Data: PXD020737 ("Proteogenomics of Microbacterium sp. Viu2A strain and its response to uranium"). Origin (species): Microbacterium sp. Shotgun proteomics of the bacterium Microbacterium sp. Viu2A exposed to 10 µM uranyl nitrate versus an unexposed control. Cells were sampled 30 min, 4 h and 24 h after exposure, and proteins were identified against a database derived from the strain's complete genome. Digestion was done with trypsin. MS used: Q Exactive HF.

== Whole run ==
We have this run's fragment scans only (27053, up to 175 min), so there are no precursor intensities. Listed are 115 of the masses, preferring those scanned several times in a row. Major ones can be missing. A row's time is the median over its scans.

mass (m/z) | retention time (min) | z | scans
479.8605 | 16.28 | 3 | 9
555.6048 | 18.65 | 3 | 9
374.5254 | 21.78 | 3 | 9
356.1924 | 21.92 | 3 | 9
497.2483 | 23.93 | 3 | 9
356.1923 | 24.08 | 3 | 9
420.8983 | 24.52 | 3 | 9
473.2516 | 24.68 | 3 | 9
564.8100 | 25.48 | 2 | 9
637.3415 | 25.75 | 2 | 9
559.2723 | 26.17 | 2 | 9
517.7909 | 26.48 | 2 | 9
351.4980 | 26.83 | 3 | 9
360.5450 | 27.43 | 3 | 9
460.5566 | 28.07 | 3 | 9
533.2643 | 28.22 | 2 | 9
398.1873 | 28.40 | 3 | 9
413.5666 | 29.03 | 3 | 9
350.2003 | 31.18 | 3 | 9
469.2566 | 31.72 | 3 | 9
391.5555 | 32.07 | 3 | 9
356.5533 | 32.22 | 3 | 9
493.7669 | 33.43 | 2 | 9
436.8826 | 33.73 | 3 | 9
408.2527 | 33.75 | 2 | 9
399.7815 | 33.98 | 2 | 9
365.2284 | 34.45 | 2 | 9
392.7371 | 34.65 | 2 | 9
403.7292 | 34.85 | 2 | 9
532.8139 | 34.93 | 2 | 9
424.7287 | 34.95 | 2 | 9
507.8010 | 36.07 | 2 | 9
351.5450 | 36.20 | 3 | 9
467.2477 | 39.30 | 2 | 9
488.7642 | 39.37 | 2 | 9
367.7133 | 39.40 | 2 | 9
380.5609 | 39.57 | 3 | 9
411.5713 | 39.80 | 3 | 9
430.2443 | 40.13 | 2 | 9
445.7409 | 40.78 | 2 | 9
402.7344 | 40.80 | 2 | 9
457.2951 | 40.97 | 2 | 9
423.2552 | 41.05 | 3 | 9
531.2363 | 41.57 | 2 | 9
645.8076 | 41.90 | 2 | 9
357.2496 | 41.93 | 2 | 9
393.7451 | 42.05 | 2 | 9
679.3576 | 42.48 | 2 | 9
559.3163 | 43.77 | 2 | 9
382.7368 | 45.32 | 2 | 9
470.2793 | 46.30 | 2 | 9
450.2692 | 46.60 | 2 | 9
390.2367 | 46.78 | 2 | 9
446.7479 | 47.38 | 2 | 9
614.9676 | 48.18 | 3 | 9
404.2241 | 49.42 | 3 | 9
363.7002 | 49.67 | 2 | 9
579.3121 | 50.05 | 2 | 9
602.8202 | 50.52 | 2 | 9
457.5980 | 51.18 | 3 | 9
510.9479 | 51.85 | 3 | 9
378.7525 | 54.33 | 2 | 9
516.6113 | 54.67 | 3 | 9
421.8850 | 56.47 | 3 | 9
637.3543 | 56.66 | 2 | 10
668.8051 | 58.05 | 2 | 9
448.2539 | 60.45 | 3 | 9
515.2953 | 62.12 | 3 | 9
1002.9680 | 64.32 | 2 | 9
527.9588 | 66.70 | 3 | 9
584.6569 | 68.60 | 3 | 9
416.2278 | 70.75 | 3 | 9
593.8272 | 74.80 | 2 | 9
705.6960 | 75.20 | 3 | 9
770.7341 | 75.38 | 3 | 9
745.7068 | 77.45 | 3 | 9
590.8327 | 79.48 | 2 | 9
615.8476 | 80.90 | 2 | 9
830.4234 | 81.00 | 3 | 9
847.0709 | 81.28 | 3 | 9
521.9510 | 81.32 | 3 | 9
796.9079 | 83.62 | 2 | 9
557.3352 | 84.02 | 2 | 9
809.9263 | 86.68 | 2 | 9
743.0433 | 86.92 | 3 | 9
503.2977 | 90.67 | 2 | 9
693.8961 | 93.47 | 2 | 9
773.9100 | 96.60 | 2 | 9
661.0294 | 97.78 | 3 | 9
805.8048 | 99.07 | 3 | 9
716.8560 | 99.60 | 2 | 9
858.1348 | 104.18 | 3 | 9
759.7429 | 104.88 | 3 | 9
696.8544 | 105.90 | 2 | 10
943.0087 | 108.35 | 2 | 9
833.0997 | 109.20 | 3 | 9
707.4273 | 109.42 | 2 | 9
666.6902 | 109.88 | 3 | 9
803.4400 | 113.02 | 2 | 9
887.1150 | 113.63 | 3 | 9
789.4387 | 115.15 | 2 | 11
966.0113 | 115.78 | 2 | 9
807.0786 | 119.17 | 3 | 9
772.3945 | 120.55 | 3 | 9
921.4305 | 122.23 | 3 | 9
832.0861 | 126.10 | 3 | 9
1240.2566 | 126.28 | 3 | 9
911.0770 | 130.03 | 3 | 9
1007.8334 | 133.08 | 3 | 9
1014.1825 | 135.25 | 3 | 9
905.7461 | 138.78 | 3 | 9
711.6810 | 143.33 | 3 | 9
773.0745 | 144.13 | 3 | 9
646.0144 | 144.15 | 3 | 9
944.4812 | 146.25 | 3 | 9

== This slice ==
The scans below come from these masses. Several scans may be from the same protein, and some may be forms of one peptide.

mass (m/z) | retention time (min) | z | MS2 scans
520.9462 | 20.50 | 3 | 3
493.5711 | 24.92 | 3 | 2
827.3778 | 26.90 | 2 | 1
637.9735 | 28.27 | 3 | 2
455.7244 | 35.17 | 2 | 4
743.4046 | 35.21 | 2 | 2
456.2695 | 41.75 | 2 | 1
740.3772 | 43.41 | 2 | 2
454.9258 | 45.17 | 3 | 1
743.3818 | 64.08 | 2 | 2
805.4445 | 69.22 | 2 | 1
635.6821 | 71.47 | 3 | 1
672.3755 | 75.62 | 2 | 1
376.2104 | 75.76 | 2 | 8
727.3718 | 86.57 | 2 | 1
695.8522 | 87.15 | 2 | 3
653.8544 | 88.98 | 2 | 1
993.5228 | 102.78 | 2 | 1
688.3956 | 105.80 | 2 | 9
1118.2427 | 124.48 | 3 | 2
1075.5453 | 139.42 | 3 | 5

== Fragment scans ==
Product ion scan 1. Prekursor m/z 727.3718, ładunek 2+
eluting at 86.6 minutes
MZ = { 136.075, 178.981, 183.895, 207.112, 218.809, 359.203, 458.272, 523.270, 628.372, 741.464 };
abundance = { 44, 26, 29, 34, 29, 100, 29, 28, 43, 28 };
Fragment matches:
359.203,y3 +PSR
458.272,y4 +V
628.372,y6 +AV
741.464,y7 +I
207.112,a2
136.075,imm Y
Best hit: AYTFDDIAVVPSR [highly likely, 90%]
Protein: GuaB3 family IMP dehydrogenase-related protein (NMQ05_05310, A0ACD4BCW0, Microbacterium maritypicum)

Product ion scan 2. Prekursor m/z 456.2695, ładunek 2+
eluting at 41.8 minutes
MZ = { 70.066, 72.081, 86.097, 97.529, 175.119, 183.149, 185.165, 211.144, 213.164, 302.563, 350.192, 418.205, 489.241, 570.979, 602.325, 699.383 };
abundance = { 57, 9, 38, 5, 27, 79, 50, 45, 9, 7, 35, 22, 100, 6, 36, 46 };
Fragment matches:
175.119,y1 +R
418.205,y4 +GAD
489.241,y5 +A
602.325,y6 +L
699.383,y7 +P
350.192,y7²⁺
185.165,a2
183.149,internal-PL-CO
211.144,internal-PL
70.066,imm P
72.081,imm V
86.097,imm L/I
Best hit: LVPLAGADR [almost certain, 99%]
Protein: Sugar phosphate nucleotidyltransferase (NMQ05_06225, A0ACD4B9V6, Microbacterium maritypicum)

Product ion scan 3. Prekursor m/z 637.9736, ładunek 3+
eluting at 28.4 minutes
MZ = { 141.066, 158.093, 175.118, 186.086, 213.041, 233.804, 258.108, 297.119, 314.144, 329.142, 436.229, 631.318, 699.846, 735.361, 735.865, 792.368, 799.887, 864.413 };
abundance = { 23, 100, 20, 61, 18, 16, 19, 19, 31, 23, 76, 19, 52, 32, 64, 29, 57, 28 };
Fragment matches:
175.118,y1 +R
436.229,y3 +NF
792.368,y7
631.318,y11²⁺
699.846,y12²⁺ +H
735.361,y13²⁺ +A
799.887,y14²⁺ +E
186.086,b2 +NA
314.144,b3 +Q
297.119,b3-NH3
158.093,a2
258.108,internal-QE
Best hit: NAQEAHEAIRPSGDNFR [almost certain, 99%]
Protein: DNA topoisomerase 1 (topA_1, A0A4Y4B4J7, Microbacterium maritypicum)

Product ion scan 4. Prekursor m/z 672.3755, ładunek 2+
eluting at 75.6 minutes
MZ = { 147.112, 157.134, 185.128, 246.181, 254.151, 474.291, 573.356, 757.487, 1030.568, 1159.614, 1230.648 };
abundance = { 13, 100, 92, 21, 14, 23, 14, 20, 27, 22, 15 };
Fragment matches:
147.112,y1 +K
246.181,y2 +V
474.291,y4 +LD
573.356,y5 +V
757.487,y7 +AL
1030.568,y10 +GTD
1159.614,y11 +E
1230.648,y12 +A
185.128,b2 +IA
157.134,a2
Best hit: IAEGTDALVLDVK [almost certain, 99%]
Protein: Thymidine phosphorylase (NMQ05_06255, A0ACD4B9M8, Microbacterium maritypicum)

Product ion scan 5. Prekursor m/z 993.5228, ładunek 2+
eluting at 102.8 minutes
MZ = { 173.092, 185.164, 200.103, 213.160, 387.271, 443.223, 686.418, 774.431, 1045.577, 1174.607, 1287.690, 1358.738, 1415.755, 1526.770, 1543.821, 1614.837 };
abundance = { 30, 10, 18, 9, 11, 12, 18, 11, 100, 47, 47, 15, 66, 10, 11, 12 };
Fragment matches:
387.271,y3 +VIR
686.418,y6 +AID
1045.577,y9 +PFD
1174.607,y10 +E
1287.690,y11 +I
1358.738,y12 +A
1415.755,y13 +G
1543.821,y14 +Q
1614.837,y15 +A
173.092,b2 +TA
443.223,b5 +AQA
1526.770,y14-NH3
185.164,internal-VI-CO
200.103,internal-AQ
213.160,internal-VI
Best hit: TAAQAQGAIEPFDAIDVIR [almost certain, 99%]
Protein: Thymidine phosphorylase (NMQ05_06255, A0ACD4B9M8, Microbacterium maritypicum)

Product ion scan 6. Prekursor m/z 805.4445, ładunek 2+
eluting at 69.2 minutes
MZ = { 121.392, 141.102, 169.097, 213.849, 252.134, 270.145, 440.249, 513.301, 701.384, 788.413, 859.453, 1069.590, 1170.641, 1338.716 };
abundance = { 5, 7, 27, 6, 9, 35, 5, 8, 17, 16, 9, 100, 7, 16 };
Fragment matches:
701.384,y7
788.413,y8 +S
859.453,y9 +A
1069.590,y11 +PI
1170.641,y12 +T
1338.716,y14 +PA
440.249,b5
141.102,internal-PA-CO
169.097,internal-PA
252.134,internal-PAT-H2O
270.145,internal-PAT
Best hit: TGLPATPIASPSDAAIK [highly likely, 90%]
Protein: Endolytic murein transglycosylase (mltG, A0AAD3X4Y1, Microbacterium maritypicum)

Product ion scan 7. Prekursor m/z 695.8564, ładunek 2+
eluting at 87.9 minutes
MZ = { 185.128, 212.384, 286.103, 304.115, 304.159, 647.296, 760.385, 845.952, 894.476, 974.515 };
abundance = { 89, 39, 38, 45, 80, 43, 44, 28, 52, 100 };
Fragment matches:
304.159,y2 +ER
647.296,y5 +DLD
760.385,y6 +I
974.515,y8 +TL
304.115,b3 +SDT
286.103,b3-H2O
Best hit: SDTITLIDLDER [highly likely, 90%]
Protein: Beta-propeller fold lactonase family protein (PWF71_00485, A0AAJ6AQZ8, Microbacterium maritypicum)

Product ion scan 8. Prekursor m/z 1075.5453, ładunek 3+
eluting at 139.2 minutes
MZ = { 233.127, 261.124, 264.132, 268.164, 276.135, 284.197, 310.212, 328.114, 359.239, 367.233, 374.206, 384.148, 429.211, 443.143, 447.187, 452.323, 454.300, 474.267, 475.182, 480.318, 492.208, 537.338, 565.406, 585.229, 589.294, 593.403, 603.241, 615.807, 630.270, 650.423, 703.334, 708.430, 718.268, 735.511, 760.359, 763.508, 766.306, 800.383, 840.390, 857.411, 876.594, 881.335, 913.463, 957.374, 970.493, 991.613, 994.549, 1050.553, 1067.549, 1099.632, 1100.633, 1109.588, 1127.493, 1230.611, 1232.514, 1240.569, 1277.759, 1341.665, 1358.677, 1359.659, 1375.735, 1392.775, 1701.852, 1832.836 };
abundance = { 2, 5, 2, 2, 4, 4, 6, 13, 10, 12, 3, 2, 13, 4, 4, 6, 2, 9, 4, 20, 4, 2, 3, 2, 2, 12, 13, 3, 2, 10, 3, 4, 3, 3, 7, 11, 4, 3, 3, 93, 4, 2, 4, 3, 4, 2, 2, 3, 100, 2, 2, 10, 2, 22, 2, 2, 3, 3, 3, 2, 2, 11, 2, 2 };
Fragment matches:
359.239,y3 +AIR
474.267,y4 +D
589.294,y5 +D
703.334,y6 +N
760.359,y7 +G
857.411,y8 +P
429.211,y8²⁺
970.493,y9 +I
1067.549,y10 +P
1230.611,y11 +Y
615.807,y11²⁺
1358.677,y12 +Q
1832.836,y16
284.197,b3 +LGI
480.318,b5 +PV
593.403,b6 +I
650.423,b7 +G
763.508,b8 +I
876.594,b9 +L
991.613,b10 +D
1392.775,b14
840.390,y8-NH3
1375.735,b14-NH3
452.323,a5
565.406,a6
735.511,a8
233.127,internal-YP-CO
261.124,internal-YP
268.164,internal-GIP
276.135,internal-FQ
310.212,internal-IPV
328.114,internal-DPD
367.233,internal-GIPV
374.206,internal-YPI
443.143,internal-DPDD
475.182,internal-PDDF
603.241,internal-PDDFQ
766.306,internal-PDDFQY
Best hit: LGIPVIGILDTNADPDDFQYPIPGNDDAIR [almost certain, 99%]
Protein: 30S ribosomal protein S2 (rpsB, A0ACD4B1K3, Microbacterium maritypicum)

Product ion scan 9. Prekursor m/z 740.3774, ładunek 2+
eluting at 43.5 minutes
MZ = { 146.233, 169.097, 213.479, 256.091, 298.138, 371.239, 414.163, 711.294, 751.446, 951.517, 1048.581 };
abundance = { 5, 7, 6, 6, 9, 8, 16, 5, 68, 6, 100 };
Fragment matches:
371.239,y3 +PVR
751.446,y7
951.517,y9 +AE
1048.581,y10 +P
256.091,b3-H2O
414.163,b5-H2O
711.294,b8-H2O
169.097,internal-PA
298.138,internal-PAE
Best hit: GTDGTPAEPSPVPVR [highly likely, 90%]
Protein: Endolytic murein transglycosylase (mltG, A0AAD3X4Y1, Microbacterium maritypicum)

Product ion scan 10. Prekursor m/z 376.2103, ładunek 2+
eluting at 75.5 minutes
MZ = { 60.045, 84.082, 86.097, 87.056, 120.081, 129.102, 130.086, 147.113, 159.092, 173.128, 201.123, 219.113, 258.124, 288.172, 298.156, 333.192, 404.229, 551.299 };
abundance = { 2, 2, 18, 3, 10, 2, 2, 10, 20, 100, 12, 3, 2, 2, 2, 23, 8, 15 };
Fragment matches: no ion series assigned
Best hit: none found

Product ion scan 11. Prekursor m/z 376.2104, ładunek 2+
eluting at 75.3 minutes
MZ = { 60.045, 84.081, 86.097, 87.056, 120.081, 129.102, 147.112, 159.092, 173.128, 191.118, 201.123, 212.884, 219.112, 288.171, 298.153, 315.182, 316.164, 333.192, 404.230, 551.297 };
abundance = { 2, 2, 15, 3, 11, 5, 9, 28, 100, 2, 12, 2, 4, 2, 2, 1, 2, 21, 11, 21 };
Fragment matches: no ion series assigned
Best hit: unassigned

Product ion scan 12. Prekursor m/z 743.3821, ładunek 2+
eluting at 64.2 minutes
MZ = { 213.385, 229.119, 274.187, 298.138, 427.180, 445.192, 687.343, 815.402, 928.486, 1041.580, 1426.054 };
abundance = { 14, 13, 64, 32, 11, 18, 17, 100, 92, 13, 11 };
Fragment matches:
274.187,y2 +VR
687.343,y7
815.402,y9 +AG
928.486,y10 +L
1041.580,y11 +I
445.192,b4
298.138,b3-H2O
427.180,b4-H2O
229.119,internal-VE
Best hit: ESVEILAGGGPSDVR [highly likely, 90%]
Protein: Thymidine phosphorylase (NMQ05_06255, A0ACD4B9M8, Microbacterium maritypicum)

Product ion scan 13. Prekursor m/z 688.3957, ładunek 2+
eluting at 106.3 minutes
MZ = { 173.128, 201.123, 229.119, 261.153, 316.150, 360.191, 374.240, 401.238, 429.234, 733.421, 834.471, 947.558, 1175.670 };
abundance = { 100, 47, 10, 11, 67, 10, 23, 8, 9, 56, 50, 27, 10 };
Fragment matches:
261.153,y3 +GGK
374.240,y4 +L
733.421,y7 +PYV
834.471,y8 +T
947.558,y9 +L
1175.670,y11 +DL
201.123,b2 +SI
316.150,b3 +D
429.234,b4 +L
173.128,a2
401.238,a4
229.119,internal-ID
360.191,internal-PYV
Best hit: SIDLLTPYVLGGK [almost certain, 99%]
Protein: F0F1 ATP synthase subunit beta (atpD, A0ACD4B2A3, Microbacterium maritypicum)

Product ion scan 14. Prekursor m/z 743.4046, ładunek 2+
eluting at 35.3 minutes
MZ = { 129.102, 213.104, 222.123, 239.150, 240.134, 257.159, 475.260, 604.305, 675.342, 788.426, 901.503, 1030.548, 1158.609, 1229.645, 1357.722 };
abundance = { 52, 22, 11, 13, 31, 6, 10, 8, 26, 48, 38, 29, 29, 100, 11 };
Fragment matches:
475.260,y4
604.305,y5 +E
675.342,y6 +A
788.426,y7 +L
901.503,y8 +I
1030.548,y9 +E
1158.609,y10 +Q
1229.645,y11 +A
1357.722,y12 +Q
257.159,b2 +KQ
239.150,b2-H2O
240.134,b2-NH3
Best hit: KQAQEILAEQATR [almost certain, 99%]
Protein: 30S ribosomal protein S2 (rpsB, A0ACD4B1K3, Microbacterium maritypicum)

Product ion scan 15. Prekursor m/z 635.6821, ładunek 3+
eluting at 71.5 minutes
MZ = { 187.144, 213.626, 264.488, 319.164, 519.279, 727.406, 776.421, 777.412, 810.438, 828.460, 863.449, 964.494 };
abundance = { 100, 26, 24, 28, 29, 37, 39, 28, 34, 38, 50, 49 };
Fragment matches:
319.164,y3 +DGK
519.279,y5 +SI
776.421,y8 +GSI
863.449,y9 +S
964.494,y10 +T
727.406,b6
828.460,b7 +T
810.438,b7-H2O
187.144,a2
Best hit: TINRLETITSGSISIDGK [highly likely, 90%]
Protein: ABC-type polar-amino-acid transporter (gluA, A0A4Y4B3Q7, Microbacterium maritypicum)

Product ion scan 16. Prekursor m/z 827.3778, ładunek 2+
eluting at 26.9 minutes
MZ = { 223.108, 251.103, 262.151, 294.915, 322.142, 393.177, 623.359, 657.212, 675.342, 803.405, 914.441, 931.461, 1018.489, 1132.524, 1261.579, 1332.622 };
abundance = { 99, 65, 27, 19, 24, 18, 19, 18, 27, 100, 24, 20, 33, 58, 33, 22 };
Fragment matches:
262.151,y2 +SR
675.342,y6
803.405,y8 +GA
931.461,y9 +Q
1018.489,y10 +S
1132.524,y11 +N
1261.579,y12 +E
1332.622,y13 +A
251.103,b2 +SY
322.142,b3 +A
393.177,b4 +A
914.441,y9-NH3
223.108,a2
Best hit: SYAAENSQGAADQVSR [almost certain, 99%]
Protein: Alpha/beta hydrolase (F6W70_11400, A0AAD3X264, Microbacterium maritypicum)

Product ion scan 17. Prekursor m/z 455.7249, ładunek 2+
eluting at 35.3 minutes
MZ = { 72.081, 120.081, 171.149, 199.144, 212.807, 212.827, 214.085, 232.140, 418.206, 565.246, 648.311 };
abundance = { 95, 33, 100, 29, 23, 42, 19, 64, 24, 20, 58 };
Fragment matches:
232.140,y2 +GR
418.206,y4 +AD
565.246,y5 +M(+15.99)
199.144,b2 +VV
648.311,y6-CH4SO
171.149,a2
72.081,imm V
120.081,imm F
Best hit: VVFM(+15.99)ADGR [almost certain, 99%]
Protein: ABC-type polar-amino-acid transporter (gluA, A0A4Y4B3Q7, Microbacterium maritypicum)

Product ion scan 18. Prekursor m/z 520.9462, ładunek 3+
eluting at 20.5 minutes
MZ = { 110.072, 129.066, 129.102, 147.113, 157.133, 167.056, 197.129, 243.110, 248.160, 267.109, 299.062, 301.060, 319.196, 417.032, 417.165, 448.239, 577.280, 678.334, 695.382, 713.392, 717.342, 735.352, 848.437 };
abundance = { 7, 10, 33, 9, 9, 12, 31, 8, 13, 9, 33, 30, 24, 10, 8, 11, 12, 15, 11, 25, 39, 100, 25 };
Fragment matches:
147.113,y1 +K
248.160,y2 +T
319.196,y3 +A
448.239,y4 +E
577.280,y5 +E
678.334,y6 +T
735.352,y7 +G
848.437,y8 +I
713.392,b7
129.102,y1-H2O
717.342,y7-H2O
695.382,b7-H2O
243.110,internal-NQ
Best hit: VKNQATAIGTEEATK [almost certain, 99%]
Protein: Type I restriction enzyme HsdR N-terminal domain-containing protein (PWF71_01115, A0AAJ5VBS8, Microbacterium maritypicum)

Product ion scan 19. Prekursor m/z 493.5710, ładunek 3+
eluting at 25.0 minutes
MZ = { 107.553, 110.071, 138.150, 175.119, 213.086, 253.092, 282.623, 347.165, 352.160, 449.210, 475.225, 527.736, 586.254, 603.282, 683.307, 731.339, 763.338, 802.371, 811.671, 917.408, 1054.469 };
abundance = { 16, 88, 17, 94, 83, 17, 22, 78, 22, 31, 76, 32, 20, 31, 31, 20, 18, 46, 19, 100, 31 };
Fragment matches:
175.119,y1 +R
347.165,y3 +GD
475.225,y4 +Q
603.282,y5 +Q
731.339,y6 +Q
802.371,y7 +A
917.408,y8 +D
1054.469,y9 +H
527.736,y9²⁺
683.307,y12²⁺ +PDV
586.254,y5-NH3
213.086,internal-PD
253.092,internal-HD
352.160,internal-DVH
449.210,internal-PDVH
110.071,imm H
Best hit: IPDVHDAQQQGDR [almost certain, 99%]
Protein: ABC transporter ATP-binding protein (F6W70_16185, A0AAD3ZX76, Microbacterium maritypicum)

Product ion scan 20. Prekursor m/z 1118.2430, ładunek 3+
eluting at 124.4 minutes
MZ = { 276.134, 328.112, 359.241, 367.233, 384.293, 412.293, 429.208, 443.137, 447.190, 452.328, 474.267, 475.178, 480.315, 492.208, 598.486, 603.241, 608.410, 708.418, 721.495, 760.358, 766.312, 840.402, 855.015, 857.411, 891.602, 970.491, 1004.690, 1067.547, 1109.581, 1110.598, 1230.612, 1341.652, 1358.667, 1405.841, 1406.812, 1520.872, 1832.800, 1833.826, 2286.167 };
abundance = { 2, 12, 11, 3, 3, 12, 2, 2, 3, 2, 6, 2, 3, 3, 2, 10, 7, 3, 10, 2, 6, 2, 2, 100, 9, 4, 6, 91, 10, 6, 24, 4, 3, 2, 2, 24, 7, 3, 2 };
Relative to scan 8, this peptide measures about 128.09 Da heavier. The peaks in common include scan 8's y4, y7, y8, y8²⁺, y9, y10, y11 and y12. Moved by the same mass: scan 8's b3 to 412.293 (b4 here), b5 to 608.410 (b6 here), b6 to 721.495 (b7 here), b8 to 891.602 (b9 here), b9 to 1004.690 (b10 here).
Fragment matches:
359.241,y3 +AIR
474.267,y4 +D
760.358,y7 +GND
857.411,y8 +P
429.208,y8²⁺
970.491,y9 +I
1067.547,y10 +P
1230.612,y11 +Y
1358.667,y12 +Q
412.293,b4
608.410,b6 +PV
721.495,b7 +I
891.602,b9 +GI
1004.690,b10 +L
1405.841,b14
1520.872,b15 +D
2286.167,b21
1341.652,y12-NH3
384.293,a4
276.134,internal-FQ
328.112,internal-DPD
367.233,internal-GIPV
480.315,internal-PVIGI
603.241,internal-PDDFQ
Best hit: KLGIPVIGILDTNADPDDFQYPIPGNDDAIR [almost certain, 99%]
Protein: 30S ribosomal protein S2 (rpsB, A0ACD4B1K3, Microbacterium maritypicum)

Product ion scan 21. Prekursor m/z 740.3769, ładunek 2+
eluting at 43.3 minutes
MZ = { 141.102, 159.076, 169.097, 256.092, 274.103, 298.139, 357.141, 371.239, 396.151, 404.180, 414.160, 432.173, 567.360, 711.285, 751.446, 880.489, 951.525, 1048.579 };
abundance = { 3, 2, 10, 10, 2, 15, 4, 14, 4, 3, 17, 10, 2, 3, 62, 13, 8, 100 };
The same precursor as scan 9 and at about the same time. Recurring here: scan 9's y3, y7, y9 and y10.
Fragment matches:
371.239,y3 +PVR
567.360,y5 +PV
751.446,y7 +PS
880.489,y8 +E
951.525,y9 +A
1048.579,y10 +P
159.076,b2 +GT
274.103,b3 +D
432.173,b5 +GT
256.092,b3-H2O
414.160,b5-H2O
404.180,a5
141.102,internal-PA-CO
169.097,internal-PA
298.139,internal-PAE
Best hit: GTDGTPAEPSPVPVR [almost certain, 99%]
Protein: Endolytic murein transglycosylase (mltG, A0AAD3X4Y1, Microbacterium maritypicum)

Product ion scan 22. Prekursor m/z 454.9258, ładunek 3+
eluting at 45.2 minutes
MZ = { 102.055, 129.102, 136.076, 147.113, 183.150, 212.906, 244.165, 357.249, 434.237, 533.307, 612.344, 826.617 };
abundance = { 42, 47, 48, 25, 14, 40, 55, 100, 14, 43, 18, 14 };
Fragment matches:
147.113,y1 +K
357.249,y3 +PI
434.237,b4
533.307,b5 +V
129.102,y1-H2O
102.055,imm E
Best hit: KFTGVEGSTVPIK [about even, 45%]; alternatively KFTGVEGSTVPLK [about even, 45%]
Leucine and isoleucine cannot be told apart here.
Protein: F0F1 ATP synthase subunit beta (atpD, A0ACD4B2A3, Microbacterium maritypicum)

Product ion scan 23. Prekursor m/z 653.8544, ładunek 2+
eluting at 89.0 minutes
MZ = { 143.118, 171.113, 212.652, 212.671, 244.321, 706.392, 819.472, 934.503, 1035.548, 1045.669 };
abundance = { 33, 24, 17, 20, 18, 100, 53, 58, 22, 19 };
Fragment matches:
706.392,y6
819.472,y7 +L
934.503,y8 +D
1035.548,y9 +T
171.113,b2 +VA
143.118,a2
Best hit: VATTDLGFDLVR [highly likely, 90%]
Protein: Beta-propeller fold lactonase family protein (PWF71_00485, A0AAJ6AQZ8, Microbacterium maritypicum)

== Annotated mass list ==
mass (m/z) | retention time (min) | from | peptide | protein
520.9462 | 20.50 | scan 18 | VKNQATAIGTEEATK | Type I restriction enzyme HsdR N-terminal domain-containing protein (A0AAJ5VBS8)
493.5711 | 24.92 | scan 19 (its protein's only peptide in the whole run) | IPDVHDAQQQGDR | ABC transporter ATP-binding protein (A0AAD3ZX76) (rests on one peptide)
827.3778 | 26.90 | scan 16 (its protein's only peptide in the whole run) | SYAAENSQGAADQVSR | Alpha/beta hydrolase (A0AAD3X264) (rests on one peptide)
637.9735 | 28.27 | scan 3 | NAQEAHEAIRPSGDNFR | DNA topoisomerase 1 (A0A4Y4B4J7)
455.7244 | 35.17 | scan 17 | VVFM(+15.99)ADGR | gluA
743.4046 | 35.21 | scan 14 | KQAQEILAEQATR | rpsB
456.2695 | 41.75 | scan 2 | LVPLAGADR | Sugar phosphate nucleotidyltransferase (A0ACD4B9V6)
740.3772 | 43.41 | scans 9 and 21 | GTDGTPAEPSPVPVR | mltG
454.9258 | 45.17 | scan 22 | KFTGVEGSTVPIK (I or L uncertain) | atpD
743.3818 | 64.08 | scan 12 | ESVEILAGGGPSDVR | Thymidine phosphorylase (A0ACD4B9M8)
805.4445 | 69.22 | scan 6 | TGLPATPIASPSDAAIK | mltG
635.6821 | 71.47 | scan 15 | TINRLETITSGSISIDGK | gluA
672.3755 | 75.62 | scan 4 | IAEGTDALVLDVK | Thymidine phosphorylase (A0ACD4B9M8)
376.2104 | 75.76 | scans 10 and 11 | unknown | -
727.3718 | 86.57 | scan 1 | AYTFDDIAVVPSR | GuaB3 family IMP dehydrogenase-related protein (A0ACD4BCW0)
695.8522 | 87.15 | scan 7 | SDTITLIDLDER | Beta-propeller fold lactonase family protein (A0AAJ6AQZ8)
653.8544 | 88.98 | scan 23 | VATTDLGFDLVR | Beta-propeller fold lactonase family protein (A0AAJ6AQZ8)
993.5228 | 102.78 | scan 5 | TAAQAQGAIEPFDAIDVIR | Thymidine phosphorylase (A0ACD4B9M8)
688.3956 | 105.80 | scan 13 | SIDLLTPYVLGGK | atpD
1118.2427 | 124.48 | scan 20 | KLGIPVIGILDTNADPDDFQYPIPGNDDAIR | rpsB
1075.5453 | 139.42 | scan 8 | LGIPVIGILDTNADPDDFQYPIPGNDDAIR | rpsB

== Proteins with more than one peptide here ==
- Scans 4, 5 and 12: 3 peptides of Thymidine phosphorylase (NMQ05_06255, A0ACD4B9M8, Microbacterium maritypicum). These scans cover residues 2-20, 202-214 and 268-282 of its 437 residues.
- Scans 6, 9 and 21: 2 peptides of Endolytic murein transglycosylase (mltG, A0AAD3X4Y1, Microbacterium maritypicum). These scans cover residues 62-76 and 438-454 of its 505 residues.
- Scans 7 and 23: 2 peptides of Beta-propeller fold lactonase family protein (PWF71_00485, A0AAJ6AQZ8, Microbacterium maritypicum). These scans cover residues 185-196 and 334-345 of its 368 residues.
- Scans 8, 14 and 20: 3 peptides of 30S ribosomal protein S2 (rpsB, A0ACD4B1K3, Microbacterium maritypicum). These scans cover residues 74-86 and 179-209 of its 316 residues.
- Scans 13 and 22: 2 peptides of F0F1 ATP synthase subunit beta (atpD, A0ACD4B2A3, Microbacterium maritypicum). These scans cover residues 151-163 and 429-441 of its 484 residues.
- Scans 15 and 17: 2 peptides of ABC-type polar-amino-acid transporter (gluA, A0A4Y4B3Q7, Microbacterium maritypicum). These scans cover residues 53-70 and 213-220 of its 249 residues.